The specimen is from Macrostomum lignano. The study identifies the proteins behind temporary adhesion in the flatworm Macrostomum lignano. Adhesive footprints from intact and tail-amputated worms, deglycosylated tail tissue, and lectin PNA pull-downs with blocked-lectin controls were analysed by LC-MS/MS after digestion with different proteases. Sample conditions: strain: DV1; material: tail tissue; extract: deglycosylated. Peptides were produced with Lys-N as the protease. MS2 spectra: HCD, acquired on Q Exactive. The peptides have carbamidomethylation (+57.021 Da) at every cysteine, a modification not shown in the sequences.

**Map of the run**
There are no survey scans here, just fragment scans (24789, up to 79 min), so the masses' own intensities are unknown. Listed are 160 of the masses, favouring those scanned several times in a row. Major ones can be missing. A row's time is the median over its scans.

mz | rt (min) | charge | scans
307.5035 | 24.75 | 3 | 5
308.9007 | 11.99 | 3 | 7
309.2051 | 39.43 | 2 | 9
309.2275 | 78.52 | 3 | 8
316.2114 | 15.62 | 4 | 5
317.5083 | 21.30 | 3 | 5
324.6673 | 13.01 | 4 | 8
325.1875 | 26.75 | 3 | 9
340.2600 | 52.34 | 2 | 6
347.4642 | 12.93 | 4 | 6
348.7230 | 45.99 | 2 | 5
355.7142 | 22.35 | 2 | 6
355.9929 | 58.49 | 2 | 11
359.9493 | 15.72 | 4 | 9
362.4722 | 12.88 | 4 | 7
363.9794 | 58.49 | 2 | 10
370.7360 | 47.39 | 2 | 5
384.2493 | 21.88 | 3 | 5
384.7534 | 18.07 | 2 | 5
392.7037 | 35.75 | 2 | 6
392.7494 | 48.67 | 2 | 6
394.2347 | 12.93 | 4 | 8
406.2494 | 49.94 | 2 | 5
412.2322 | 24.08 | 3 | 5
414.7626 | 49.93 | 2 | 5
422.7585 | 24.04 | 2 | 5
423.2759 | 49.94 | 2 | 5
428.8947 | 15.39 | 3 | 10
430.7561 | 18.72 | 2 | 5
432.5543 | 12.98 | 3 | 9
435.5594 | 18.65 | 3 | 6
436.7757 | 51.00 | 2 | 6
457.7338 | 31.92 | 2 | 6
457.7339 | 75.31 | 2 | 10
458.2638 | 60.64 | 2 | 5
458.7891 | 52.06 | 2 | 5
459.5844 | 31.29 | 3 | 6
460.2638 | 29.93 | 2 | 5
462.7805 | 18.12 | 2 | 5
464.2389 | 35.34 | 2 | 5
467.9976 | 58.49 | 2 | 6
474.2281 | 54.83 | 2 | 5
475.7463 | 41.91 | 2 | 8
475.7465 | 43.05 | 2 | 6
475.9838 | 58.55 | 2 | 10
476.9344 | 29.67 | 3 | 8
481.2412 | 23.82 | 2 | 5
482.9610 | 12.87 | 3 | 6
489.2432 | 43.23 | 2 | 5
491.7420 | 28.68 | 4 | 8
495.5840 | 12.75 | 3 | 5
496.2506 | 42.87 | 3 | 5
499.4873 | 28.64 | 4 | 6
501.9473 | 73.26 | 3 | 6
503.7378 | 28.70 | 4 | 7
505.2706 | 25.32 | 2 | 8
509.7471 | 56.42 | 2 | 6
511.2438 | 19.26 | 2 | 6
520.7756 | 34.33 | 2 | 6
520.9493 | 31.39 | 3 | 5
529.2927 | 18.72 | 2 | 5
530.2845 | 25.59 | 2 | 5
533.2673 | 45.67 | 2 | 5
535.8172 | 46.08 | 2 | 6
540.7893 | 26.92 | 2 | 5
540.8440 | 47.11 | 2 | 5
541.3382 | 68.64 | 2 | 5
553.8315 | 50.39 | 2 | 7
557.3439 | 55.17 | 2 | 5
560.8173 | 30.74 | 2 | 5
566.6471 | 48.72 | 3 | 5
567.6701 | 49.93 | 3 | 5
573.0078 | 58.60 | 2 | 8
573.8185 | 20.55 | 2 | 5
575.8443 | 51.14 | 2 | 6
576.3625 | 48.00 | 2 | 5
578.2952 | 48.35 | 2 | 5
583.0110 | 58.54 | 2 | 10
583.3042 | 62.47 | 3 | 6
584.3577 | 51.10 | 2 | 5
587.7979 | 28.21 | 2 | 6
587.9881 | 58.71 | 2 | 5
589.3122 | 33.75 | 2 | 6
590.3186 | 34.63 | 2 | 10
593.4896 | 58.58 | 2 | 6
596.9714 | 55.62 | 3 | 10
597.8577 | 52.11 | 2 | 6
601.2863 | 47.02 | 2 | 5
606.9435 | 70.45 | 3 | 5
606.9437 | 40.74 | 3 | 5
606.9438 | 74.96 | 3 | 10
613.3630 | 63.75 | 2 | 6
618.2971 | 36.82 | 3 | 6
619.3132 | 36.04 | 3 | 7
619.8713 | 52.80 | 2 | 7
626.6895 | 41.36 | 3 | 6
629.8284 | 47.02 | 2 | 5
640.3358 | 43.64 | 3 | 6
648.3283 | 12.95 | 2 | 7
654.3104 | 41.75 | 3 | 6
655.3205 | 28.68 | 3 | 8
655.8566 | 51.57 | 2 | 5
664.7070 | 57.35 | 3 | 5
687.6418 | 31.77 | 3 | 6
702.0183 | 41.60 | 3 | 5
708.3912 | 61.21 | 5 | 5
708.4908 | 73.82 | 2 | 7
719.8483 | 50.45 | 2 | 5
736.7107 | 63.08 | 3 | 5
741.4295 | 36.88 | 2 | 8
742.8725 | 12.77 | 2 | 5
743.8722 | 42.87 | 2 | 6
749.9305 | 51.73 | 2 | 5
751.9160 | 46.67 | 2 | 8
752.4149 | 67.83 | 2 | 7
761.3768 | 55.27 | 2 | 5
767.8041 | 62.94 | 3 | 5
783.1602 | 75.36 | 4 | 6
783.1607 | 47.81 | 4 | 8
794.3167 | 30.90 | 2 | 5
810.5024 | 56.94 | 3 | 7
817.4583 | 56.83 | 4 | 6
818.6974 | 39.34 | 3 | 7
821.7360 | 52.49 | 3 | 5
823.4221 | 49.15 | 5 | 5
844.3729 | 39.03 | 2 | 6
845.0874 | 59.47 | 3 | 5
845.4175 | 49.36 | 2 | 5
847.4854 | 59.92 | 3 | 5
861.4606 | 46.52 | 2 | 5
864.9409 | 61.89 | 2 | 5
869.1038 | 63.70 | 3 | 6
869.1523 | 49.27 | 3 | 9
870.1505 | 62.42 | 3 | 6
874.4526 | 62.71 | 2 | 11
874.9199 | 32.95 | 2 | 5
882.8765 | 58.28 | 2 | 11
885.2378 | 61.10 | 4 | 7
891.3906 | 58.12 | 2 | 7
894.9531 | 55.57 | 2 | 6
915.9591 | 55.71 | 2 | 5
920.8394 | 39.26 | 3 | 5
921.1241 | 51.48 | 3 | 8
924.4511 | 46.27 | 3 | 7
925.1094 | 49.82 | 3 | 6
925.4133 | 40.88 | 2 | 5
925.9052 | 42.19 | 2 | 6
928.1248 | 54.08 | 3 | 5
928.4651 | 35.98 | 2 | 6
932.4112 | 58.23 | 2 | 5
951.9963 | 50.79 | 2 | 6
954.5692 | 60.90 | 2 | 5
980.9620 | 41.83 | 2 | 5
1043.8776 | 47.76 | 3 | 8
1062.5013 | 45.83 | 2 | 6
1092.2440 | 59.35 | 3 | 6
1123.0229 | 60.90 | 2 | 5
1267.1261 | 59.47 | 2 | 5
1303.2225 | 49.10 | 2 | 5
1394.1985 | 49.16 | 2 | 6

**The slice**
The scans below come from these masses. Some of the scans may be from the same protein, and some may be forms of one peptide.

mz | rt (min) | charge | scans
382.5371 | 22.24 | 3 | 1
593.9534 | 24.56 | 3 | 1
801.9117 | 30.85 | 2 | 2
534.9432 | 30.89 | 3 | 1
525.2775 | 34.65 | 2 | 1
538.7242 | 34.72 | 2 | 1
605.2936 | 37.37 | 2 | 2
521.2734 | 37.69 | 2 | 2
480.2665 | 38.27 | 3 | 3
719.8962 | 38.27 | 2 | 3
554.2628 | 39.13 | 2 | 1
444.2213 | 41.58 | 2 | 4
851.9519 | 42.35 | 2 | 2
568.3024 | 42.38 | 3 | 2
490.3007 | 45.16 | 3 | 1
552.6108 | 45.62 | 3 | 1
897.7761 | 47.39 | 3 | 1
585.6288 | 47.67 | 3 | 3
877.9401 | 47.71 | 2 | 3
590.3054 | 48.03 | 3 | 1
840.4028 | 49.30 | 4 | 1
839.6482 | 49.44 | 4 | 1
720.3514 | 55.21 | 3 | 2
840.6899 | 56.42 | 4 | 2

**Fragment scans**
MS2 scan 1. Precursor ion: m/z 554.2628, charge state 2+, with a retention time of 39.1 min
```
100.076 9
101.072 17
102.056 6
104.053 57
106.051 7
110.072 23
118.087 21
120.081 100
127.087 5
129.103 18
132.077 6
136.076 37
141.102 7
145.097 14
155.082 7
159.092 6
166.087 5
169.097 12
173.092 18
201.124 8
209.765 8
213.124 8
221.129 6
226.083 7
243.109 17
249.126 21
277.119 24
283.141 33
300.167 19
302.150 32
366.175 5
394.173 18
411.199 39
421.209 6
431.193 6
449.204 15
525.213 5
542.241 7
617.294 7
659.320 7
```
Peptide matches:
#1 ATFEPANQMV [very strong]
Source protein: Tubulin alpha chain (BOX15_Mlig013123g1, A0A267HAR4)
Assignments: 118.09 is y(1), 249.13 is y(2), 659.32 is y(6), 173.09 is b(2), 449.20 is b(4), 617.29 is b(6), 100.08 is y(1)-H2O, 155.08 is b(2)-H2O, 302.15 is b(3)-H2O, 431.19 is b(4)-H2O, 145.10 is a(2), 421.21 is a(4), 141.10 is internal PA-CO, 169.10 is internal PA, 243.11 is internal NQ, 277.12 is internal FE, 283.14 is internal PAN, 411.20 is internal PANQ, 542.24 is internal PANQM, 101.07 is imm Q, 102.06 is imm E, 104.05 is imm M, 120.08 is imm F

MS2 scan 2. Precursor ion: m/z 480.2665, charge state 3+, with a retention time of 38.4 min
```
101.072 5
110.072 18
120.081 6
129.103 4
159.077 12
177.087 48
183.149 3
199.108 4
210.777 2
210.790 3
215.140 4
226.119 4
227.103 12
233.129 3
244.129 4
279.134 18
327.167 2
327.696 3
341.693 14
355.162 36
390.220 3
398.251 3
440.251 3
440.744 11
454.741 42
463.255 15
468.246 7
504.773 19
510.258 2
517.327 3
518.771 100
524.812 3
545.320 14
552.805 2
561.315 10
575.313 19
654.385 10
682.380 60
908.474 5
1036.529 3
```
Peptide matches:
#1 RQLFHPEQLITG [very strong]
Source protein: Tubulin alpha chain (BOX15_Mlig013123g1, A0A267HAR4)
Assignments: 177.09 is y(2), 398.25 is b(3), 545.32 is b(4), 682.38 is b(5), 341.69 is b(5)²⁺, 390.22 is b(6)²⁺, 908.47 is b(7), 454.74 is b(7)²⁺, 1036.53 is b(8), 518.77 is b(8)²⁺, 575.31 is b(9)²⁺, 159.08 is y(2)-H2O, 510.26 is b(8)-NH3²⁺, 517.33 is a(4), 654.39 is a(5), 199.11 is internal PE-CO, 215.14 is internal IT, 227.10 is internal PE, 355.16 is internal PEQ, 468.25 is internal PEQL, 101.07 is imm Q, 110.07 is imm H, 120.08 is imm F

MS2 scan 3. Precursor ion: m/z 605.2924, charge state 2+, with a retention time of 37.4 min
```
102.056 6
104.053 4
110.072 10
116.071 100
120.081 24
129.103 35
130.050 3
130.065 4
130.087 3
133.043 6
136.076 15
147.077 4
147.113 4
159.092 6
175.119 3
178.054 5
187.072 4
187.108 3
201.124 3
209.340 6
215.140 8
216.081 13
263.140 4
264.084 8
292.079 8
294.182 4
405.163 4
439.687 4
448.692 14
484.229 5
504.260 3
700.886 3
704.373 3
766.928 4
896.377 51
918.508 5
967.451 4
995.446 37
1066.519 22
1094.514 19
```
Peptide matches:
#1 CMLYRGDVVP [very strong]
Source protein: Tubulin alpha chain (BOX15_Mlig013123g1, A0A267HAR4)
Assignments: 116.07 is y(1), 215.14 is y(2), 918.51 is y(8), 292.08 is b(2), 405.16 is b(3), 896.38 is b(7), 448.69 is b(7)²⁺, 995.45 is b(8), 1094.51 is b(9), 439.69 is b(7)-H2O²⁺, 133.04 is a(1), 264.08 is a(2), 967.45 is a(8), 1066.52 is a(9), 104.05 is imm M, 136.08 is imm Y

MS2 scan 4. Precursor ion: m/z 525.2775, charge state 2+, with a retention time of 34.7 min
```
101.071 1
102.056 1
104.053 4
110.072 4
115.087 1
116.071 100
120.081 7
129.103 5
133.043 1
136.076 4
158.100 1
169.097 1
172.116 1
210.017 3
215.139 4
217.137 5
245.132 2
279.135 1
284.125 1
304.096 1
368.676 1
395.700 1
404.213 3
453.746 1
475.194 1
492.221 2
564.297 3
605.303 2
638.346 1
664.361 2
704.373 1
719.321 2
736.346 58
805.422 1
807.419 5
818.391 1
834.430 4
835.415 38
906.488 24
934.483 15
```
Relative to scan 3, this peptide measures about 160.03 Da lighter. Recurring here: that scan's y(1) and y(2). Moved by the same mass, divided by the ion's charge: scan 3's b(3) to 245.13 (b(2) here), b(7) to 736.35 (b(6) here), b(7)²⁺ to 368.68 (b(6)²⁺ here), b(8) to 835.42 (b(7) here), b(9) to 934.48 (b(8) here).
Peptide matches:
#1 MLYRGDVVP [very strong]
Source protein: Tubulin alpha chain (BOX15_Mlig013123g1, A0A267HAR4)
Assignments: 116.07 is y(1), 215.14 is y(2), 805.42 is y(7), 245.13 is b(2), 564.30 is b(4), 736.35 is b(6), 368.68 is b(6)²⁺, 835.42 is b(7), 934.48 is b(8), 719.32 is b(6)-NH3, 818.39 is b(7)-NH3, 217.14 is a(2), 807.42 is a(7), 906.49 is a(8), 492.22 is internal YRGD, 104.05 is imm M, 136.08 is imm Y

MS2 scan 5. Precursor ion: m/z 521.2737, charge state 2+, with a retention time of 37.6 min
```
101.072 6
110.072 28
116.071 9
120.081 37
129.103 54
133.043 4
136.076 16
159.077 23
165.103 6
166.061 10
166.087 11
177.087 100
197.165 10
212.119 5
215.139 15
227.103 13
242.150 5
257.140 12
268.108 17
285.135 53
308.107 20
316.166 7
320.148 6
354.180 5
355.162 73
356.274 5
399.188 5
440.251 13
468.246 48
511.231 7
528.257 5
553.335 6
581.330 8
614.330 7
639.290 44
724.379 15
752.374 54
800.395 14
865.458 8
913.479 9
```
Relative to scan 2, the neutral mass is about 397.24 Da lighter. Shared peaks include scan 2's y(2). Moved by the same mass, divided by the ion's charge: that scan's b(5) to 285.14 (b(2) here), b(7) to 511.23 (b(4) here), b(8) to 639.29 (b(5) here), b(8)²⁺ to 320.15 (b(5)²⁺ here).
Peptide matches:
#1 FHPEQLITG [very strong]
Source protein: Tubulin alpha chain (BOX15_Mlig013123g1, A0A267HAR4)
Assignments: 177.09 is y(2), 285.14 is b(2), 511.23 is b(4), 639.29 is b(5), 320.15 is b(5)²⁺, 752.37 is b(6), 865.46 is b(7), 159.08 is y(2)-H2O, 257.14 is a(2), 724.38 is a(6), 215.14 is internal IT, 227.10 is internal PE, 242.15 is internal QL, 355.16 is internal PEQ, 468.25 is internal PEQL, 581.33 is internal PEQLI, 101.07 is imm Q, 110.07 is imm H, 120.08 is imm F

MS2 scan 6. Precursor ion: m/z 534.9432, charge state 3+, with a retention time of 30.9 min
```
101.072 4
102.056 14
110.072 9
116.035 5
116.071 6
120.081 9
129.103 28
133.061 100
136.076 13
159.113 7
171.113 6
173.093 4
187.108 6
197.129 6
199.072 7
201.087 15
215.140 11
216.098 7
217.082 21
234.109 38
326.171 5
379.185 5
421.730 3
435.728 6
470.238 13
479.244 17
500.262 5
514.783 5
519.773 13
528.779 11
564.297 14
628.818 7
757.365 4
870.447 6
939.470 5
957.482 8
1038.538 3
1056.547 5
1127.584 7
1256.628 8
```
Peptide matches:
#1 KAYHEQLSVAEITN [very strong]
Source protein: Tubulin alpha chain (BOX15_Mlig013123g1, A0A267HAR4)
Assignments: 133.06 is y(1), 234.11 is y(2), 500.26 is b(4), 757.37 is b(6), 379.19 is b(6)²⁺, 870.45 is b(7), 435.73 is b(7)²⁺, 957.48 is b(8), 479.24 is b(8)²⁺, 1056.55 is b(9), 528.78 is b(9)²⁺, 1127.58 is b(10), 564.30 is b(10)²⁺, 1256.63 is b(11), 628.82 is b(11)²⁺, 116.04 is y(1)-NH3, 216.10 is y(2)-H2O, 217.08 is y(2)-NH3, 939.47 is b(8)-H2O, 470.24 is b(8)-H2O²⁺, 1038.54 is b(9)-H2O, 519.77 is b(9)-H2O²⁺, 159.11 is internal SV-CO, 171.11 is internal VA, 173.09 is internal AE-CO, 187.11 is internal SV, 197.13 is internal IT-H2O, 201.09 is internal AE, 215.14 is internal IT, 101.07 is imm Q, 102.06 is imm E, 110.07 is imm H, 136.08 is imm Y

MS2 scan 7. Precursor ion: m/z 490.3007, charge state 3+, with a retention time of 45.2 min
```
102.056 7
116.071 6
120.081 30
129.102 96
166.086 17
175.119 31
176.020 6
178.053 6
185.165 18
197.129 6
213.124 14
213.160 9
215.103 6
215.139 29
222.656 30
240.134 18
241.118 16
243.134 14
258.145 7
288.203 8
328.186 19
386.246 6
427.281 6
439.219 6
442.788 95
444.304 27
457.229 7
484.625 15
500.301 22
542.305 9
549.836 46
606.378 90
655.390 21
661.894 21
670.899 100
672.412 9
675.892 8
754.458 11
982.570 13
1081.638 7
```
Peptide matches:
#1 KEIVDLVLDRIR [very strong]
Source protein: Tubulin alpha chain (BOX15_Mlig013123g1, A0A267HAR4)
Assignments: 175.12 is y(1), 288.20 is y(2), 444.30 is y(3), 222.66 is y(3)²⁺, 672.41 is y(5), 386.25 is y(6)²⁺, 442.79 is y(7)²⁺, 500.30 is y(8)²⁺, 549.84 is y(9)²⁺, 606.38 is y(10)²⁺, 670.90 is y(11)²⁺, 258.15 is b(2), 427.28 is y(3)-NH3, 542.31 is y(4)-NH3, 655.39 is y(5)-NH3, 754.46 is y(6)-NH3, 982.57 is y(8)-NH3, 1081.64 is y(9)-NH3, 661.89 is y(11)-H2O²⁺, 240.13 is b(2)-H2O, 241.12 is b(2)-NH3, 484.63 is precursor-NH3³⁺, 185.17 is internal IV-CO, 213.16 is internal IV, 215.10 is internal VD, 215.14 is internal EI-CO, 243.13 is internal EI, 328.19 is internal IVD, 457.23 is internal EIVD, 102.06 is imm E

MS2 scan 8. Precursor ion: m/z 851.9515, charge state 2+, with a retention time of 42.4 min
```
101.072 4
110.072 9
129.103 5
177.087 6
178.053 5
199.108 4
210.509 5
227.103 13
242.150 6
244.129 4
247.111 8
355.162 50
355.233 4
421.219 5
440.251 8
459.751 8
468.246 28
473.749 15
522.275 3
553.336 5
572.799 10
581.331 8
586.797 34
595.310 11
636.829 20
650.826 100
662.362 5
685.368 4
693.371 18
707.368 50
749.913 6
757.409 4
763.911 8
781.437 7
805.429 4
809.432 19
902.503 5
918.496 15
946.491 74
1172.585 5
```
Compared with scan 2, the neutral mass is about 264.11 Da heavier. The peaks in common include that scan's y(2). Shifted by that mass, divided by the ion's charge: that scan's b(3) to 662.36 (b(5) here), b(4) to 809.43 (b(6) here), b(5) to 946.49 (b(7) here), b(5)²⁺ to 473.75 (b(7)²⁺ here), b(6)²⁺ to 522.28 (b(8)²⁺ here).
Peptide matches:
#1 TYRQLFHPEQLITG [very strong]
Source protein: Tubulin alpha chain (BOX15_Mlig013123g1, A0A267HAR4)
Assignments: 177.09 is y(2), 757.41 is y(7), 421.22 is b(3), 662.36 is b(5), 809.43 is b(6), 946.49 is b(7), 473.75 is b(7)²⁺, 522.28 is b(8)²⁺, 1172.59 is b(9), 586.80 is b(9)²⁺, 650.83 is b(10)²⁺, 707.37 is b(11)²⁺, 763.91 is b(12)²⁺, 247.11 is b(2)-H2O, 805.43 is b(13)-H2O²⁺, 781.44 is a(6), 918.50 is a(7), 199.11 is internal PE-CO, 227.10 is internal PE, 242.15 is internal QL, 355.16 is internal PEQ, 355.23 is internal QLI, 468.25 is internal PEQL, 581.33 is internal PEQLI, 101.07 is imm Q, 110.07 is imm H

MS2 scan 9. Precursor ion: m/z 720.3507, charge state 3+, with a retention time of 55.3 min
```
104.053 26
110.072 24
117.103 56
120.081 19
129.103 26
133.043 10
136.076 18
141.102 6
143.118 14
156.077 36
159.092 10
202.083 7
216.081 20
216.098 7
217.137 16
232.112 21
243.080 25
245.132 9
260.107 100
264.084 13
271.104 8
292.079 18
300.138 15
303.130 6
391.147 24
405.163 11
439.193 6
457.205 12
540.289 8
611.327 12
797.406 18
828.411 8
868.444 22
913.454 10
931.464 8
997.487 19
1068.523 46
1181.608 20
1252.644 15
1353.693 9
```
Peptide matches:
#1 VCMLSNTTAIAEAWARLDH [very strong]
Source protein: Tubulin alpha chain (BOX15_Mlig013123g1, A0A267HAR4)
Assignments: 156.08 is y(1), 271.10 is y(2), 540.29 is y(4), 611.33 is y(5), 797.41 is y(6), 868.44 is y(7), 997.49 is y(8), 1068.52 is y(9), 1181.61 is y(10), 1252.64 is y(11), 1353.69 is y(12), 828.41 is y(15)²⁺, 260.11 is b(2), 391.15 is b(3), 232.11 is a(2), 202.08 is internal SN, 216.10 is internal NT, 217.14 is internal ML-CO, 245.13 is internal ML, 264.08 is internal CM-CO, 292.08 is internal CM, 303.13 is internal SNT, 405.16 is internal CML, 104.05 is imm M, 110.07 is imm H, 133.04 is imm C(cam), 159.09 is imm W

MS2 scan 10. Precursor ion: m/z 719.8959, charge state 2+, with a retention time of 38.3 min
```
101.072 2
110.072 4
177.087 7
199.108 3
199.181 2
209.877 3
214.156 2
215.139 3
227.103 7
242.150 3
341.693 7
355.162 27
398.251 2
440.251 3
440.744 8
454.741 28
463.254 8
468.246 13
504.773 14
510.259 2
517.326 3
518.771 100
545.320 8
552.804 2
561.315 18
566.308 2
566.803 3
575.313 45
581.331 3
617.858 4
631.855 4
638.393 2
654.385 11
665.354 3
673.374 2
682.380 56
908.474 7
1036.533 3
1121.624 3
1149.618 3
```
Same neutral mass as scan 2, in a different charge state and at about the same time. Shared peaks include that scan's b(4), b(5), b(7), b(7)²⁺, b(8), b(8)²⁺, b(9)²⁺ and y(2).
Peptide matches:
#1 RQLFHPEQLITG [very strong]
Source protein: Tubulin alpha chain (BOX15_Mlig013123g1, A0A267HAR4)
Assignments: 177.09 is y(2), 398.25 is b(3), 545.32 is b(4), 682.38 is b(5), 908.47 is b(7), 454.74 is b(7)²⁺, 1036.53 is b(8), 518.77 is b(8)²⁺, 1149.62 is b(9), 575.31 is b(9)²⁺, 631.86 is b(10)²⁺, 665.35 is b(5)-NH3, 510.26 is b(8)-NH3²⁺, 566.31 is b(9)-H2O²⁺, 566.80 is b(9)-NH3²⁺, 673.37 is b(11)-H2O²⁺, 517.33 is a(4), 654.39 is a(5), 1121.62 is a(9), 199.11 is internal PE-CO, 214.16 is internal QL-CO, 215.14 is internal IT, 227.10 is internal PE, 242.15 is internal QL, 355.16 is internal PEQ, 468.25 is internal PEQL, 581.33 is internal PEQLI, 101.07 is imm Q, 110.07 is imm H

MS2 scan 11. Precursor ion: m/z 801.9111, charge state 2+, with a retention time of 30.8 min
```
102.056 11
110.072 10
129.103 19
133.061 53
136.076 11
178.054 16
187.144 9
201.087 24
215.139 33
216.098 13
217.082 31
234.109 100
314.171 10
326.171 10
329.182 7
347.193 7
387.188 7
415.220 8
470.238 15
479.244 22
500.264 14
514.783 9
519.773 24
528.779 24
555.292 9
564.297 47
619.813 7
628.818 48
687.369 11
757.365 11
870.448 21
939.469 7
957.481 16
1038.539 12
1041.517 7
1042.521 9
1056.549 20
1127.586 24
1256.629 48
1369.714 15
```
The same neutral mass as scan 6, at another charge and at about the same time. The peaks in common include scan 6's b(9), b(9)²⁺, b(10), b(10)²⁺, b(11), b(11)²⁺, y(1) and y(2).
Peptide matches:
#1 KAYHEQLSVAEITN [very strong]
Source protein: Tubulin alpha chain (BOX15_Mlig013123g1, A0A267HAR4)
Assignments: 133.06 is y(1), 234.11 is y(2), 347.19 is y(3), 500.26 is b(4), 757.37 is b(6), 870.45 is b(7), 957.48 is b(8), 479.24 is b(8)²⁺, 1056.55 is b(9), 528.78 is b(9)²⁺, 1127.59 is b(10), 564.30 is b(10)²⁺, 1256.63 is b(11), 628.82 is b(11)²⁺, 1369.71 is b(12), 216.10 is y(2)-H2O, 217.08 is y(2)-NH3, 329.18 is y(3)-H2O, 939.47 is b(8)-H2O, 470.24 is b(8)-H2O²⁺, 1038.54 is b(9)-H2O, 519.77 is b(9)-H2O²⁺, 555.29 is b(10)-H2O²⁺, 619.81 is b(11)-H2O²⁺, 187.14 is internal IT-CO, 201.09 is internal AE, 215.14 is internal IT, 314.17 is internal AEI, 387.19 is internal SVAE, 415.22 is internal AEIT, 102.06 is imm E, 110.07 is imm H, 136.08 is imm Y

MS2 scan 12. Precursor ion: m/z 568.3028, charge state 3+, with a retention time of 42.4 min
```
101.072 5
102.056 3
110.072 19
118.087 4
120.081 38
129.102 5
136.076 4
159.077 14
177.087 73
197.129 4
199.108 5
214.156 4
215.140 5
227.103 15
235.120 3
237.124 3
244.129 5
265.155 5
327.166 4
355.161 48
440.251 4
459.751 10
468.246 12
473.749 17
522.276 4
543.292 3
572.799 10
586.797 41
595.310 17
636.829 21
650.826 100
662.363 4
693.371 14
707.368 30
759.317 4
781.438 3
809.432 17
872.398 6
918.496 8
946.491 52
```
The same neutral mass as scan 8, in a different charge state and at about the same time. Recurring here: that scan's b(6), b(7), b(7)²⁺, b(8)²⁺, b(9)²⁺, b(10)²⁺, b(11)²⁺ and y(2).
Peptide matches:
#1 TYRQLFHPEQLITG [very strong]
Source protein: Tubulin alpha chain (BOX15_Mlig013123g1, A0A267HAR4)
Assignments: 177.09 is y(2), 662.36 is b(5), 809.43 is b(6), 946.49 is b(7), 473.75 is b(7)²⁺, 522.28 is b(8)²⁺, 586.80 is b(9)²⁺, 650.83 is b(10)²⁺, 707.37 is b(11)²⁺, 159.08 is y(2)-H2O, 237.12 is a(2), 781.44 is a(6), 918.50 is a(7), 197.13 is internal IT-H2O, 199.11 is internal PE-CO, 215.14 is internal IT, 227.10 is internal PE, 235.12 is internal HP, 355.16 is internal PEQ, 468.25 is internal PEQL, 101.07 is imm Q, 102.06 is imm E, 110.07 is imm H, 120.08 is imm F, 136.08 is imm Y

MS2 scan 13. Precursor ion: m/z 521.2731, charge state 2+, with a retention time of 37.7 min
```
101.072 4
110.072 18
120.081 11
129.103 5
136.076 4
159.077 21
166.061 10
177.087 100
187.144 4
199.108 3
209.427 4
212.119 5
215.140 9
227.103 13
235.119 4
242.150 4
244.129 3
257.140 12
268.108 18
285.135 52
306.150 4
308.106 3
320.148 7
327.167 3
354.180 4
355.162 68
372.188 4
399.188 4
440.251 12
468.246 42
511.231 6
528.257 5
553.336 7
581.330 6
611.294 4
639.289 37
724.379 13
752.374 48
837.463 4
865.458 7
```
The same precursor as scan 5 and at about the same time. Shared peaks include scan 5's b(2), b(4), b(5), b(5)²⁺, b(6), b(7) and y(2).
Peptide matches:
#1 FHPEQLITG [very strong]
Source protein: Tubulin alpha chain (BOX15_Mlig013123g1, A0A267HAR4)
Assignments: 177.09 is y(2), 285.14 is b(2), 511.23 is b(4), 639.29 is b(5), 320.15 is b(5)²⁺, 752.37 is b(6), 865.46 is b(7), 159.08 is y(2)-H2O, 257.14 is a(2), 611.29 is a(5), 724.38 is a(6), 837.46 is a(7), 187.14 is internal IT-CO, 199.11 is internal PE-CO, 215.14 is internal IT, 227.10 is internal PE, 235.12 is internal HP, 242.15 is internal QL, 355.16 is internal PEQ, 468.25 is internal PEQL, 581.33 is internal PEQLI, 101.07 is imm Q, 110.07 is imm H, 120.08 is imm F

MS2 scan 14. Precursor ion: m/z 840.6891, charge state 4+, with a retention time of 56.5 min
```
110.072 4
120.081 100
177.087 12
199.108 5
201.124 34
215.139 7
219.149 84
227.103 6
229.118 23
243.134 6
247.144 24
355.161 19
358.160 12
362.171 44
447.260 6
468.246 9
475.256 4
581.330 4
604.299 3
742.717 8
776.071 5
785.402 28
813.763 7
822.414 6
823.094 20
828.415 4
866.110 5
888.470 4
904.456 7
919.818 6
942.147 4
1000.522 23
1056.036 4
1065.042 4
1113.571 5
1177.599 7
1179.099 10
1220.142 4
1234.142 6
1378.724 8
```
Peptide matches:
#1 FVDLEPTVVDEVRTGTYRQLFHPEQLITG [weak]
Source protein: Tubulin alpha chain (BOX15_Mlig013123g1, A0A267HAR4), if the peptide is right
Assignments: 177.09 is y(2), 1378.72 is y(24)²⁺, 247.14 is b(2), 362.17 is b(3), 475.26 is b(4), 604.30 is b(5), 219.15 is a(2), 447.26 is a(4), 199.11 is internal PT, 201.12 is internal TV, 215.14 is internal IT, 227.10 is internal EP, 229.12 is internal DL, 243.13 is internal LE, 355.16 is internal PEQ, 358.16 is internal DLE, 468.25 is internal PEQL, 581.33 is internal PEQLI, 110.07 is imm H, 120.08 is imm F

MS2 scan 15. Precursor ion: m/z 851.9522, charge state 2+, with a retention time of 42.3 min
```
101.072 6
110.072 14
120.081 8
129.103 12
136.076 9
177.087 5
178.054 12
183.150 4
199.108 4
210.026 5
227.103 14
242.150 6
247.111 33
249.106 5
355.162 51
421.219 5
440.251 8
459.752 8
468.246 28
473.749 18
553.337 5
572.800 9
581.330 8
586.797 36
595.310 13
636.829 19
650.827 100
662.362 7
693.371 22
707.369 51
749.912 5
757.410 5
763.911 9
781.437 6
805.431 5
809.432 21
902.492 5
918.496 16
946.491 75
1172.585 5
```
Same precursor as scan 8 and at about the same time. Recurring here: scan 8's b(7)²⁺, b(9), b(9)²⁺, b(10)²⁺, b(11)²⁺, b(12)²⁺, y(2) and y(7).
Peptide matches:
#1 TYRQLFHPEQLITG [very strong]
Source protein: Tubulin alpha chain (BOX15_Mlig013123g1, A0A267HAR4)
Assignments: 177.09 is y(2), 757.41 is y(7), 421.22 is b(3), 662.36 is b(5), 809.43 is b(6), 946.49 is b(7), 473.75 is b(7)²⁺, 1172.59 is b(9), 586.80 is b(9)²⁺, 650.83 is b(10)²⁺, 707.37 is b(11)²⁺, 763.91 is b(12)²⁺, 247.11 is b(2)-H2O, 805.43 is b(13)-H2O²⁺, 781.44 is a(6), 918.50 is a(7), 199.11 is internal PE-CO, 227.10 is internal PE, 242.15 is internal QL, 355.16 is internal PEQ, 468.25 is internal PEQL, 581.33 is internal PEQLI, 101.07 is imm Q, 110.07 is imm H, 120.08 is imm F, 136.08 is imm Y

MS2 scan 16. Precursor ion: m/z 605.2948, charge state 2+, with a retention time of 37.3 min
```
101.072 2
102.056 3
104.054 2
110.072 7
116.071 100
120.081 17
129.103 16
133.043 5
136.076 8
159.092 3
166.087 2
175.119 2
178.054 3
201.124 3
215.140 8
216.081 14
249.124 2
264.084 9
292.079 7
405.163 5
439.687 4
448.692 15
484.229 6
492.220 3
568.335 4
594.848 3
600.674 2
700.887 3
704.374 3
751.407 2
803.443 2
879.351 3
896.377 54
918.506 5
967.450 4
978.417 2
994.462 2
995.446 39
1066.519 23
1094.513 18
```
The same precursor as scan 3 and at about the same time. Shared peaks include scan 3's b(3), b(7), b(7)²⁺, b(8), b(9), y(1), y(2) and y(8).
Peptide matches:
#1 CMLYRGDVVP [very strong]
Source protein: Tubulin alpha chain (BOX15_Mlig013123g1, A0A267HAR4)
Assignments: 116.07 is y(1), 215.14 is y(2), 918.51 is y(8), 292.08 is b(2), 405.16 is b(3), 896.38 is b(7), 448.69 is b(7)²⁺, 995.45 is b(8), 1094.51 is b(9), 879.35 is b(7)-NH3, 439.69 is b(7)-H2O²⁺, 978.42 is b(8)-NH3, 133.04 is a(1), 264.08 is a(2), 967.45 is a(8), 1066.52 is a(9), 492.22 is internal YRGD, 104.05 is imm M, 136.08 is imm Y

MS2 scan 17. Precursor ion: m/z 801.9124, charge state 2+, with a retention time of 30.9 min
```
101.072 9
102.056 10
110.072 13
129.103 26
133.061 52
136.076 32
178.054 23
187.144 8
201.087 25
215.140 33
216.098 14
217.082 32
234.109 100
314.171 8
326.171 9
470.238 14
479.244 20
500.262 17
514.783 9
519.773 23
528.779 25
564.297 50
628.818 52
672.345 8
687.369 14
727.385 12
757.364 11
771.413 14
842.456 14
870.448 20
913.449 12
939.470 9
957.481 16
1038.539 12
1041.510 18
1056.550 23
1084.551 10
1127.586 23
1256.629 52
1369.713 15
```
Same neutral mass as scan 6, in a different charge state and at about the same time. The peaks in common include scan 6's b(9), b(9)²⁺, b(10), b(10)²⁺, b(11), b(11)²⁺, y(1) and y(2).
Peptide matches:
#1 KAYHEQLSVAEITN [very strong]
Source protein: Tubulin alpha chain (BOX15_Mlig013123g1, A0A267HAR4)
Assignments: 133.06 is y(1), 234.11 is y(2), 500.26 is b(4), 757.36 is b(6), 870.45 is b(7), 957.48 is b(8), 479.24 is b(8)²⁺, 1056.55 is b(9), 528.78 is b(9)²⁺, 1127.59 is b(10), 564.30 is b(10)²⁺, 1256.63 is b(11), 628.82 is b(11)²⁺, 1369.71 is b(12), 216.10 is y(2)-H2O, 217.08 is y(2)-NH3, 939.47 is b(8)-H2O, 470.24 is b(8)-H2O²⁺, 1038.54 is b(9)-H2O, 519.77 is b(9)-H2O²⁺, 842.46 is a(7), 187.14 is internal IT-CO, 201.09 is internal AE, 215.14 is internal IT, 314.17 is internal AEI, 101.07 is imm Q, 102.06 is imm E, 110.07 is imm H, 136.08 is imm Y

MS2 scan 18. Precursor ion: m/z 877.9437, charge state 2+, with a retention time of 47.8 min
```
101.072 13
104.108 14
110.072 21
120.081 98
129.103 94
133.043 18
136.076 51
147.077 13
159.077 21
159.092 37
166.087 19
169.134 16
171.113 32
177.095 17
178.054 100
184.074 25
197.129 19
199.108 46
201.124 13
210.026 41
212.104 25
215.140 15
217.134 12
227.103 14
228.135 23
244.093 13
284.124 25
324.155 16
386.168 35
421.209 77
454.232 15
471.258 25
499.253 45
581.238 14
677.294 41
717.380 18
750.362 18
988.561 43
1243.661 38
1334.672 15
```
Peptide matches:
#1 KRTIQFVDWCPTGF [strong]
Source protein: Tubulin alpha chain (BOX15_Mlig013123g1, A0A267HAR4)
Assignments: 166.09 is y(1), 324.16 is y(3), 421.21 is y(4), 581.24 is y(5), 988.56 is b(8), 1334.67 is b(10), 101.07 is imm Q, 120.08 is imm F, 133.04 is imm C(cam), 159.09 is imm W

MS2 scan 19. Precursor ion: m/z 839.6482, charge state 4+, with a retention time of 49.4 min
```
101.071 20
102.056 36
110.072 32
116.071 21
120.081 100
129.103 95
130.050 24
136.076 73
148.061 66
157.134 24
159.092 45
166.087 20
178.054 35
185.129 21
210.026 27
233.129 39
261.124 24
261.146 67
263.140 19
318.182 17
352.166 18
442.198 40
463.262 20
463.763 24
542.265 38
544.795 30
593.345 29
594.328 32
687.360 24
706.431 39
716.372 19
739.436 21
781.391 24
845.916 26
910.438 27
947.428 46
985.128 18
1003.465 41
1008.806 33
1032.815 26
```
Peptide matches:
#1 KRAFVHWYVGEGMEEGEFSEAREDLAALE [very strong]
Source protein: Tubulin alpha chain (BOX15_Mlig013123g1, A0A267HAR4)
Assignments: 148.06 is y(1), 261.15 is y(2), 739.44 is b(6), 463.26 is b(7)²⁺, 544.80 is b(8)²⁺, 594.33 is b(9)²⁺, 687.36 is b(11)²⁺, 781.39 is b(13)²⁺, 845.92 is b(14)²⁺, 910.44 is b(15)²⁺, 1003.47 is b(17)²⁺, 947.43 is b(24)³⁺, 985.13 is b(25)³⁺, 1008.81 is b(26)³⁺, 130.05 is y(1)-H2O, 157.13 is internal LA-CO, 185.13 is internal LA, 263.14 is internal YV, 318.18 is internal AFV, 102.06 is imm E, 110.07 is imm H, 120.08 is imm F, 136.08 is imm Y, 159.09 is imm W

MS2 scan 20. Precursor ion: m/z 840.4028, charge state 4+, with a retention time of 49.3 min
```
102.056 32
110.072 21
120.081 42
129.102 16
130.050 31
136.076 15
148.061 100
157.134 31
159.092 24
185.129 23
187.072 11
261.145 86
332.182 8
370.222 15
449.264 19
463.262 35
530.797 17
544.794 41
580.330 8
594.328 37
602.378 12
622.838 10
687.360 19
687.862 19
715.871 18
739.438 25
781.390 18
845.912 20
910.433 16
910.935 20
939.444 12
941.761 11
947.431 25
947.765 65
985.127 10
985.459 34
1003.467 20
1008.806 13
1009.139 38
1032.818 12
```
Peptide matches:
#1 KRAFVHWYVGEGMEEGEFSEAREDLAALE at M+3 [very strong]
Source protein: Tubulin alpha chain (BOX15_Mlig013123g1, A0A267HAR4)
Assignments: 148.06 is y(1), 261.15 is y(2), 332.18 is y(3), 602.38 is b(5), 739.44 is b(6), 370.22 is b(6)²⁺, 463.26 is b(7)²⁺, 544.79 is b(8)²⁺, 594.33 is b(9)²⁺, 622.84 is b(10)²⁺, 687.36 is b(11)²⁺, 715.87 is b(12)²⁺, 781.39 is b(13)²⁺, 845.91 is b(14)²⁺, 910.43 is b(15)²⁺, 1003.47 is b(17)²⁺, 947.43 is b(24)³⁺, 985.13 is b(25)³⁺, 1008.81 is b(26)³⁺, 130.05 is y(1)-H2O, 157.13 is internal LA-CO, 185.13 is internal LA, 187.07 is internal GE, 102.06 is imm E, 110.07 is imm H, 120.08 is imm F, 136.08 is imm Y, 159.09 is imm W, 687.86 is b(11)²⁺ isotope, 910.94 is b(15)²⁺ isotope, 947.77 is b(24)³⁺ isotope, 985.46 is b(25)³⁺ isotope, 1009.14 is b(26)³⁺ isotope

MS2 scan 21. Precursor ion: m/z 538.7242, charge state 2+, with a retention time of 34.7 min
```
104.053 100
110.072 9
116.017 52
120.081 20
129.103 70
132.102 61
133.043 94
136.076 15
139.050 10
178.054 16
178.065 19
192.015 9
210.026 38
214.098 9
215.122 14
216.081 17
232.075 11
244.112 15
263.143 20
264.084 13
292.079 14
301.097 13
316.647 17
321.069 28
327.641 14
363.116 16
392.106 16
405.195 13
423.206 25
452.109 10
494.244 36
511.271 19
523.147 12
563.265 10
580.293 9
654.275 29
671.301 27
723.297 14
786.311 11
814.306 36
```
Peptide matches:
#1 KYMACCML [very strong]
Source protein: Tubulin alpha chain (BOX15_Mlig013123g1, A0A267HAR4)
Assignments: 132.10 is y(1), 263.14 is y(2), 423.21 is b(3), 494.24 is b(4), 654.28 is b(5), 327.64 is b(5)²⁺, 814.31 is b(6), 405.20 is b(3)-H2O, 786.31 is a(6), 363.12 is internal MAC, 392.11 is internal ACC, 452.11 is internal CCM, 523.15 is internal MACC, 104.05 is imm M, 133.04 is imm C(cam), 136.08 is imm Y

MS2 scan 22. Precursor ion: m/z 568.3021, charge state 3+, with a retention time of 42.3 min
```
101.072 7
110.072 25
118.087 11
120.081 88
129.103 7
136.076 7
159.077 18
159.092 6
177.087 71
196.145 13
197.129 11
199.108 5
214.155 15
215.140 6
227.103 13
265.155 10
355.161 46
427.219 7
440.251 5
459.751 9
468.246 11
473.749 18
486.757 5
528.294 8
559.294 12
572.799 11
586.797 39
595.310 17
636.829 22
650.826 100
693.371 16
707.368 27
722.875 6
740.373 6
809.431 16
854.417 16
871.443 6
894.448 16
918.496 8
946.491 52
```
The same precursor as scan 12 and at about the same time. Recurring here: that scan's b(6), b(7), b(7)²⁺, b(9)²⁺, b(10)²⁺, b(11)²⁺ and y(2).
Peptide matches:
#1 TYRQLFHPEQLITG [strong]
Source protein: Tubulin alpha chain (BOX15_Mlig013123g1, A0A267HAR4)
Assignments: 177.09 is y(2), 809.43 is b(6), 946.49 is b(7), 473.75 is b(7)²⁺, 586.80 is b(9)²⁺, 650.83 is b(10)²⁺, 707.37 is b(11)²⁺, 159.08 is y(2)-H2O, 918.50 is a(7), 197.13 is internal IT-H2O, 199.11 is internal PE-CO, 215.14 is internal IT, 227.10 is internal PE, 355.16 is internal PEQ, 468.25 is internal PEQL, 101.07 is imm Q, 110.07 is imm H, 120.08 is imm F, 136.08 is imm Y

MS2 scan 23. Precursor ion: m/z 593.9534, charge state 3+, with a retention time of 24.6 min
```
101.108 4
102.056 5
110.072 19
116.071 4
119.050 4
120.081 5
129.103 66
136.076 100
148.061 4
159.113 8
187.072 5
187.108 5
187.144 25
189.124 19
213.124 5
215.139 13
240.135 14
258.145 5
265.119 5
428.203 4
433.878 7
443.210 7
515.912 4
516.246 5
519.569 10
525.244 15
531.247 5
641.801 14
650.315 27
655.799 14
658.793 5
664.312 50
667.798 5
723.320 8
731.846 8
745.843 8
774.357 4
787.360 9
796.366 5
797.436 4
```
Peptide matches:
#1 KEDAANNYARGHYTIG [strong]
Source protein: Tubulin alpha chain (BOX15_Mlig013123g1, A0A267HAR4)
Assignments: 189.12 is y(2), 258.15 is b(2), 664.31 is b(12)²⁺, 745.84 is b(13)²⁺, 796.37 is b(14)²⁺, 240.14 is b(2)-H2O, 655.80 is b(12)-NH3²⁺, 787.36 is b(14)-H2O²⁺, 101.11 is a(1), 187.07 is internal DA, 187.14 is internal TI-CO, 215.14 is internal TI, 265.12 is internal YT, 102.06 is imm E, 110.07 is imm H, 136.08 is imm Y

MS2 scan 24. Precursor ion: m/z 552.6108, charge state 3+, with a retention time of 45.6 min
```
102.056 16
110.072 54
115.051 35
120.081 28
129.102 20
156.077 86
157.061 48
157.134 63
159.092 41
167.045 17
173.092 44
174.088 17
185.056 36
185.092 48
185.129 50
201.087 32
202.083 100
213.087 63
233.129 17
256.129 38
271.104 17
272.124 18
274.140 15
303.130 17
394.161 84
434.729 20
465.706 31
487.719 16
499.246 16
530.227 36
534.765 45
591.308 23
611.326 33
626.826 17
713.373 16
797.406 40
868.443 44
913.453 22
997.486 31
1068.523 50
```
Against scan 9, this peptide measures about 503.22 Da lighter. Recurring here: scan 9's y(1), y(2), y(5), y(6), y(7), y(8) and y(9).
Peptide matches:
#1 SNTTAIAEAWARLDH [very strong]
Source protein: Tubulin alpha chain (BOX15_Mlig013123g1, A0A267HAR4)
Assignments: 156.08 is y(1), 271.10 is y(2), 611.33 is y(5), 797.41 is y(6), 868.44 is y(7), 434.73 is y(7)²⁺, 997.49 is y(8), 499.25 is y(8)²⁺, 1068.52 is y(9), 534.77 is y(9)²⁺, 591.31 is y(10)²⁺, 626.83 is y(11)²⁺, 202.08 is b(2), 303.13 is b(3), 185.06 is b(2)-NH3, 174.09 is a(2), 157.13 is internal AI-CO, 173.09 is internal TA, 185.13 is internal AI, 201.09 is internal AE, 256.13 is internal TTA-H2O, 272.12 is internal AEA, 274.14 is internal TTA, 102.06 is imm E, 110.07 is imm H, 159.09 is imm W

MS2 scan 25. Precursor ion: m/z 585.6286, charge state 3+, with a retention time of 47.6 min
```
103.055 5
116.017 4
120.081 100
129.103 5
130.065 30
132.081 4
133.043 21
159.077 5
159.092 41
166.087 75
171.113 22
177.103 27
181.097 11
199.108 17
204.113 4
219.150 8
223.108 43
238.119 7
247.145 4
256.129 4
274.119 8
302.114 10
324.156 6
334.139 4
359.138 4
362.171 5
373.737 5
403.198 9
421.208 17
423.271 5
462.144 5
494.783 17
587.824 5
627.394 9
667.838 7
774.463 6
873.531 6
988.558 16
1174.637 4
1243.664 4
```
Same neutral mass as scan 18, in a different charge state and at about the same time. Shared peaks include scan 18's b(8), y(1), y(3) and y(4).
Peptide matches:
#1 KRTIQFVDWCPTGF [very strong]
Source protein: Tubulin alpha chain (BOX15_Mlig013123g1, A0A267HAR4)
Assignments: 166.09 is y(1), 223.11 is y(2), 324.16 is y(3), 421.21 is y(4), 627.39 is b(5), 774.46 is b(6), 873.53 is b(7), 988.56 is b(8), 494.78 is b(8)²⁺, 1174.64 is b(9), 587.82 is b(9)²⁺, 667.84 is b(10)²⁺, 403.20 is y(4)-H2O, 159.08 is internal TG, 171.11 is internal PT-CO, 181.10 is internal PT-H2O, 199.11 is internal PT, 219.15 is internal FV-CO, 238.12 is internal PTG-H2O, 247.15 is internal FV, 256.13 is internal PTG, 274.12 is internal DW-CO, 302.11 is internal DW, 359.14 is internal CPT, 362.17 is internal FVD, 462.14 is internal DWC, 120.08 is imm F, 133.04 is imm C(cam), 159.09 is imm W

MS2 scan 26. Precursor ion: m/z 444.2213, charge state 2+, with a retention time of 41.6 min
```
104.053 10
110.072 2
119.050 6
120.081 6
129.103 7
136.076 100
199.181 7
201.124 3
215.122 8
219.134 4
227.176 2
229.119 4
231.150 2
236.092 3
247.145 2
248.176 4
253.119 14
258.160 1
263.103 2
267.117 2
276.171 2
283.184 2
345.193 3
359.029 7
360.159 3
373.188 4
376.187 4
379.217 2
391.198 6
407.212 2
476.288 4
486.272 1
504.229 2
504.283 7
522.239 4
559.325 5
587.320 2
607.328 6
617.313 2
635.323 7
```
Peptide matches:
#1 KFDLMYA [very strong]
Source protein: Tubulin alpha chain (BOX15_Mlig013123g1, A0A267HAR4)
Assignments: 253.12 is y(2), 276.17 is b(2), 391.20 is b(3), 504.28 is b(4), 635.32 is b(5), 258.16 is b(2)-H2O, 373.19 is b(3)-H2O, 486.27 is b(4)-H2O, 617.31 is b(5)-H2O, 248.18 is a(2), 476.29 is a(4), 607.33 is a(5), 201.12 is internal DL-CO, 229.12 is internal DL, 263.10 is internal FD, 360.16 is internal DLM, 376.19 is internal FDL, 104.05 is imm M, 120.08 is imm F, 136.08 is imm Y

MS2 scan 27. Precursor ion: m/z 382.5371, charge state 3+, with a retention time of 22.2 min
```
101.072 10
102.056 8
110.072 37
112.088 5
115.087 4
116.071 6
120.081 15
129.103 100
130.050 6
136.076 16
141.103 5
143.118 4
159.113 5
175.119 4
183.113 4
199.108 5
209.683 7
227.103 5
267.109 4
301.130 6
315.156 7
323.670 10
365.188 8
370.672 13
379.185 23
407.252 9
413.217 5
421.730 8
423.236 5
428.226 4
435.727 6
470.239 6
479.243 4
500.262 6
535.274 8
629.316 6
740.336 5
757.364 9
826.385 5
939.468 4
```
Relative to scan 11, the neutral mass is about 457.22 Da lighter. Recurring here: scan 11's b(4), b(6) and b(8)²⁺.
Peptide matches:
#1 KAYHEQLSVA [very strong]
Source protein: Tubulin alpha chain (BOX15_Mlig013123g1, A0A267HAR4)
Assignments: 500.26 is b(4), 315.16 is b(5)²⁺, 757.36 is b(6), 379.19 is b(6)²⁺, 435.73 is b(7)²⁺, 479.24 is b(8)²⁺, 183.11 is b(2)-NH3, 740.34 is b(6)-NH3, 370.67 is b(6)-NH3²⁺, 939.47 is b(8)-H2O, 470.24 is b(8)-H2O²⁺, 101.07 is imm Q, 102.06 is imm E, 110.07 is imm H, 136.08 is imm Y

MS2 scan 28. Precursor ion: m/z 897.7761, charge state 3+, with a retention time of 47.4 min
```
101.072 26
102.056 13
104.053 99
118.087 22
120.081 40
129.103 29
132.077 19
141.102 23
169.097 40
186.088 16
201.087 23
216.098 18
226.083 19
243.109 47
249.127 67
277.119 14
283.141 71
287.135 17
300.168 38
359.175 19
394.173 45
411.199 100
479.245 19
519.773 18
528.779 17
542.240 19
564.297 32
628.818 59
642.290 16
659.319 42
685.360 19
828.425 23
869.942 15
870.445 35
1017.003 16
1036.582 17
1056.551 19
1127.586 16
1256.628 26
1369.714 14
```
Compared with scan 17, this peptide measures about 1088.50 Da heavier. The peaks in common include scan 17's b(8)²⁺, b(9), b(9)²⁺, b(10), b(10)²⁺, b(11), b(11)²⁺ and b(12).
Peptide matches:
#1 KAYHEQLSVAEITNATFEPANQMV [strong]
Source protein: Tubulin alpha chain (BOX15_Mlig013123g1, A0A267HAR4)
Assignments: 118.09 is y(1), 249.13 is y(2), 659.32 is y(6), 870.45 is b(7), 479.25 is b(8)²⁺, 1056.55 is b(9), 528.78 is b(9)²⁺, 1127.59 is b(10), 564.30 is b(10)²⁺, 1256.63 is b(11), 628.82 is b(11)²⁺, 1369.71 is b(12), 685.36 is b(12)²⁺, 828.43 is b(15)²⁺, 1017.00 is b(18)²⁺, 359.18 is y(3)-H2O, 642.29 is y(6)-NH3, 519.77 is b(9)-H2O²⁺, 869.94 is b(16)-H2O²⁺, 141.10 is internal PA-CO, 169.10 is internal PA, 186.09 is internal NA, 201.09 is internal AE, 216.10 is internal TN, 243.11 is internal NQ, 277.12 is internal FE, 283.14 is internal PAN, 287.14 is internal TNA, 411.20 is internal PANQ, 542.24 is internal PANQM, 101.07 is imm Q, 102.06 is imm E, 104.05 is imm M, 120.08 is imm F

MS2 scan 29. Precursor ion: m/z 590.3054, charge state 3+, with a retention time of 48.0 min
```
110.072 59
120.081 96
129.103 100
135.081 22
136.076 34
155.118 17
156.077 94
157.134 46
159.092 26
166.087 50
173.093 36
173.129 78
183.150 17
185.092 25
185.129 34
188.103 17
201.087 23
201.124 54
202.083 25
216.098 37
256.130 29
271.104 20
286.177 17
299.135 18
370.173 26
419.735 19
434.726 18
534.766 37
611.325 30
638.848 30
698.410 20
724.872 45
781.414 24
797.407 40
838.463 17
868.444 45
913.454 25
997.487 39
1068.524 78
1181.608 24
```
Compared with scan 24, this peptide measures about 113.08 Da heavier. Recurring here: scan 24's y(2), y(5), y(6), y(7), y(7)²⁺, y(8), y(9) and y(9)²⁺.
Peptide matches:
#1 LSNTTAIAEAWARLDH [very strong]
Source protein: Tubulin alpha chain (BOX15_Mlig013123g1, A0A267HAR4)
Assignments: 156.08 is y(1), 271.10 is y(2), 611.33 is y(5), 797.41 is y(6), 868.44 is y(7), 434.73 is y(7)²⁺, 997.49 is y(8), 1068.52 is y(9), 534.77 is y(9)²⁺, 1181.61 is y(10), 201.12 is b(2), 173.13 is a(2), 157.13 is internal AI-CO, 173.09 is internal TA, 185.13 is internal AI, 188.10 is internal NT-CO, 201.09 is internal AE, 202.08 is internal SN, 216.10 is internal NT, 286.18 is internal TAI, 110.07 is imm H, 159.09 is imm W

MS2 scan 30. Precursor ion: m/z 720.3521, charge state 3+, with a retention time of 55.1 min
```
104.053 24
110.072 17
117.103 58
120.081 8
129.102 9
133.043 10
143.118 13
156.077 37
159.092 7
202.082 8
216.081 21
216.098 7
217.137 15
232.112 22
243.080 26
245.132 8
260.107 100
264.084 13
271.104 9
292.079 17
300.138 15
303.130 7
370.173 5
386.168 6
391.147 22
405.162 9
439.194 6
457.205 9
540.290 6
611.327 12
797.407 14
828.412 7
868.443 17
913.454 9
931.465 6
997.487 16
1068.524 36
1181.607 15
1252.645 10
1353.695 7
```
Same precursor as scan 9 and at about the same time. The peaks in common include that scan's y(6), y(7), y(8), y(9), y(10), y(11), y(12) and y(15)²⁺.
Peptide matches:
#1 VCMLSNTTAIAEAWARLDH [very strong]
Source protein: Tubulin alpha chain (BOX15_Mlig013123g1, A0A267HAR4)
Assignments: 156.08 is y(1), 271.10 is y(2), 540.29 is y(4), 611.33 is y(5), 797.41 is y(6), 868.44 is y(7), 997.49 is y(8), 1068.52 is y(9), 1181.61 is y(10), 1252.65 is y(11), 1353.70 is y(12), 828.41 is y(15)²⁺, 260.11 is b(2), 391.15 is b(3), 232.11 is a(2), 202.08 is internal SN, 216.10 is internal NT, 217.14 is internal ML-CO, 245.13 is internal ML, 264.08 is internal CM-CO, 292.08 is internal CM, 303.13 is internal SNT, 405.16 is internal CML, 104.05 is imm M, 110.07 is imm H, 133.04 is imm C(cam), 159.09 is imm W

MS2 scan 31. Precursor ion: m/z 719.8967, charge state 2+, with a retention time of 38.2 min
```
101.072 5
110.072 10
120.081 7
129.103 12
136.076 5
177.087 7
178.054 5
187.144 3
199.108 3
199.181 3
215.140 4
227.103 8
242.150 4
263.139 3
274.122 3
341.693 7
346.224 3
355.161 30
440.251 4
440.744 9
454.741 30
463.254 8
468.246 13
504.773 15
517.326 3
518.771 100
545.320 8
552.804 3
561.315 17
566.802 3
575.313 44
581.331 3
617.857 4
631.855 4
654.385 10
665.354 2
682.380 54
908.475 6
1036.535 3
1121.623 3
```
The same neutral mass as scan 2, at another charge and at about the same time. Recurring here: scan 2's b(4), b(5), b(7), b(7)²⁺, b(8), b(8)²⁺, b(9)²⁺ and y(2).
Peptide matches:
#1 RQLFHPEQLITG [very strong]
Source protein: Tubulin alpha chain (BOX15_Mlig013123g1, A0A267HAR4)
Assignments: 177.09 is y(2), 545.32 is b(4), 682.38 is b(5), 908.48 is b(7), 454.74 is b(7)²⁺, 1036.54 is b(8), 518.77 is b(8)²⁺, 575.31 is b(9)²⁺, 631.86 is b(10)²⁺, 665.35 is b(5)-NH3, 566.80 is b(9)-NH3²⁺, 517.33 is a(4), 654.39 is a(5), 187.14 is internal IT-CO, 199.11 is internal PE-CO, 215.14 is internal IT, 227.10 is internal PE, 242.15 is internal QL, 355.16 is internal PEQ, 468.25 is internal PEQL, 581.33 is internal PEQLI, 101.07 is imm Q, 110.07 is imm H, 120.08 is imm F

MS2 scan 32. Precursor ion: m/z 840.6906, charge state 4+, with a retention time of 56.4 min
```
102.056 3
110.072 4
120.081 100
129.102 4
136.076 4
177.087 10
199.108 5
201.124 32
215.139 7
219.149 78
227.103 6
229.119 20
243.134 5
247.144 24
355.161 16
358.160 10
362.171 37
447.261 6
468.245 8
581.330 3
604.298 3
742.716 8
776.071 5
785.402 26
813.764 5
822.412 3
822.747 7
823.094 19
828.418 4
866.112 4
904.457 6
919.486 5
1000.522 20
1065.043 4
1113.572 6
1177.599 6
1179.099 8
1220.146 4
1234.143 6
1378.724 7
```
Peptide matches:
#1 FVDLEPTVVDEVRTGTYRQLFHPEQLITG [weak]
Source protein: Tubulin alpha chain (BOX15_Mlig013123g1, A0A267HAR4), if the peptide is right
Assignments: 177.09 is y(2), 1378.72 is y(24)²⁺, 919.49 is y(24)³⁺, 247.14 is b(2), 362.17 is b(3), 604.30 is b(5), 219.15 is a(2), 199.11 is internal PT, 201.12 is internal TV, 215.14 is internal IT, 227.10 is internal EP, 229.12 is internal DL, 243.13 is internal LE, 355.16 is internal PEQ, 358.16 is internal DLE, 468.25 is internal PEQL, 581.33 is internal PEQLI, 102.06 is imm E, 110.07 is imm H, 120.08 is imm F, 136.08 is imm Y

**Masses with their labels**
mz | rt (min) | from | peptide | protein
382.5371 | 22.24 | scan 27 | KAYHEQLSVA | Tubulin alpha chain (A0A267HAR4)
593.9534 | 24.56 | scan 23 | KEDAANNYARGHYTIG | Tubulin alpha chain (A0A267HAR4)
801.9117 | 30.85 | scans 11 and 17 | KAYHEQLSVAEITN | Tubulin alpha chain (A0A267HAR4)
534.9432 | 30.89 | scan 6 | KAYHEQLSVAEITN | Tubulin alpha chain (A0A267HAR4)
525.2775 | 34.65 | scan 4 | MLYRGDVVP | Tubulin alpha chain (A0A267HAR4)
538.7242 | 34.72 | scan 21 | KYMACCML | Tubulin alpha chain (A0A267HAR4)
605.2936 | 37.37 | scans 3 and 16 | CMLYRGDVVP | Tubulin alpha chain (A0A267HAR4)
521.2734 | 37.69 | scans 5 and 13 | FHPEQLITG | Tubulin alpha chain (A0A267HAR4)
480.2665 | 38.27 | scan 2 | RQLFHPEQLITG | Tubulin alpha chain (A0A267HAR4)
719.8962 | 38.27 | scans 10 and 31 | RQLFHPEQLITG | Tubulin alpha chain (A0A267HAR4)
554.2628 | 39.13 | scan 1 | ATFEPANQMV | Tubulin alpha chain (A0A267HAR4)
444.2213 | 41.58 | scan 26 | KFDLMYA | Tubulin alpha chain (A0A267HAR4)
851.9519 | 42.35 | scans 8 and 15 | TYRQLFHPEQLITG | Tubulin alpha chain (A0A267HAR4)
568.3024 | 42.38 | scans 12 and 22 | TYRQLFHPEQLITG | Tubulin alpha chain (A0A267HAR4)
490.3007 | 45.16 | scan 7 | KEIVDLVLDRIR | Tubulin alpha chain (A0A267HAR4)
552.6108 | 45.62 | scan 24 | SNTTAIAEAWARLDH | Tubulin alpha chain (A0A267HAR4)
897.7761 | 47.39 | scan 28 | KAYHEQLSVAEITNATFEPANQMV | Tubulin alpha chain (A0A267HAR4)
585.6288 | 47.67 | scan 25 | KRTIQFVDWCPTGF | Tubulin alpha chain (A0A267HAR4)
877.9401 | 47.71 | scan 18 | KRTIQFVDWCPTGF | Tubulin alpha chain (A0A267HAR4)
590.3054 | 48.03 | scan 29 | LSNTTAIAEAWARLDH | Tubulin alpha chain (A0A267HAR4)
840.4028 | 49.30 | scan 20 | KRAFVHWYVGEGMEEGEFSEAREDLAALE at M+3 | Tubulin alpha chain (A0A267HAR4)
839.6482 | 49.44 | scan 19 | KRAFVHWYVGEGMEEGEFSEAREDLAALE | Tubulin alpha chain (A0A267HAR4)
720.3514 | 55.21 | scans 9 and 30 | VCMLSNTTAIAEAWARLDH | Tubulin alpha chain (A0A267HAR4)
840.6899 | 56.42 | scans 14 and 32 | FVDLEPTVVDEVRTGTYRQLFHPEQLITG (uncertain) | Tubulin alpha chain (A0A267HAR4), if the peptide is right

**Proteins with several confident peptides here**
- Scans 1, 2, 3, 4, 5, 6, 7, 8, 9, 10, 11, 12, 13, 15, 16, 17, 18, 19, 20, 21, 22, 23, 24, 25, 26, 27, 28, 29, 30 and 31: 18 peptides of Tubulin alpha chain (BOX15_Mlig013123g1, A0A267HAR4). These scans cover residues 82-123, 280-303, 311-325, 338-351 and 375-429 of its 451 residues. Scans 14 and 32 may belong here too.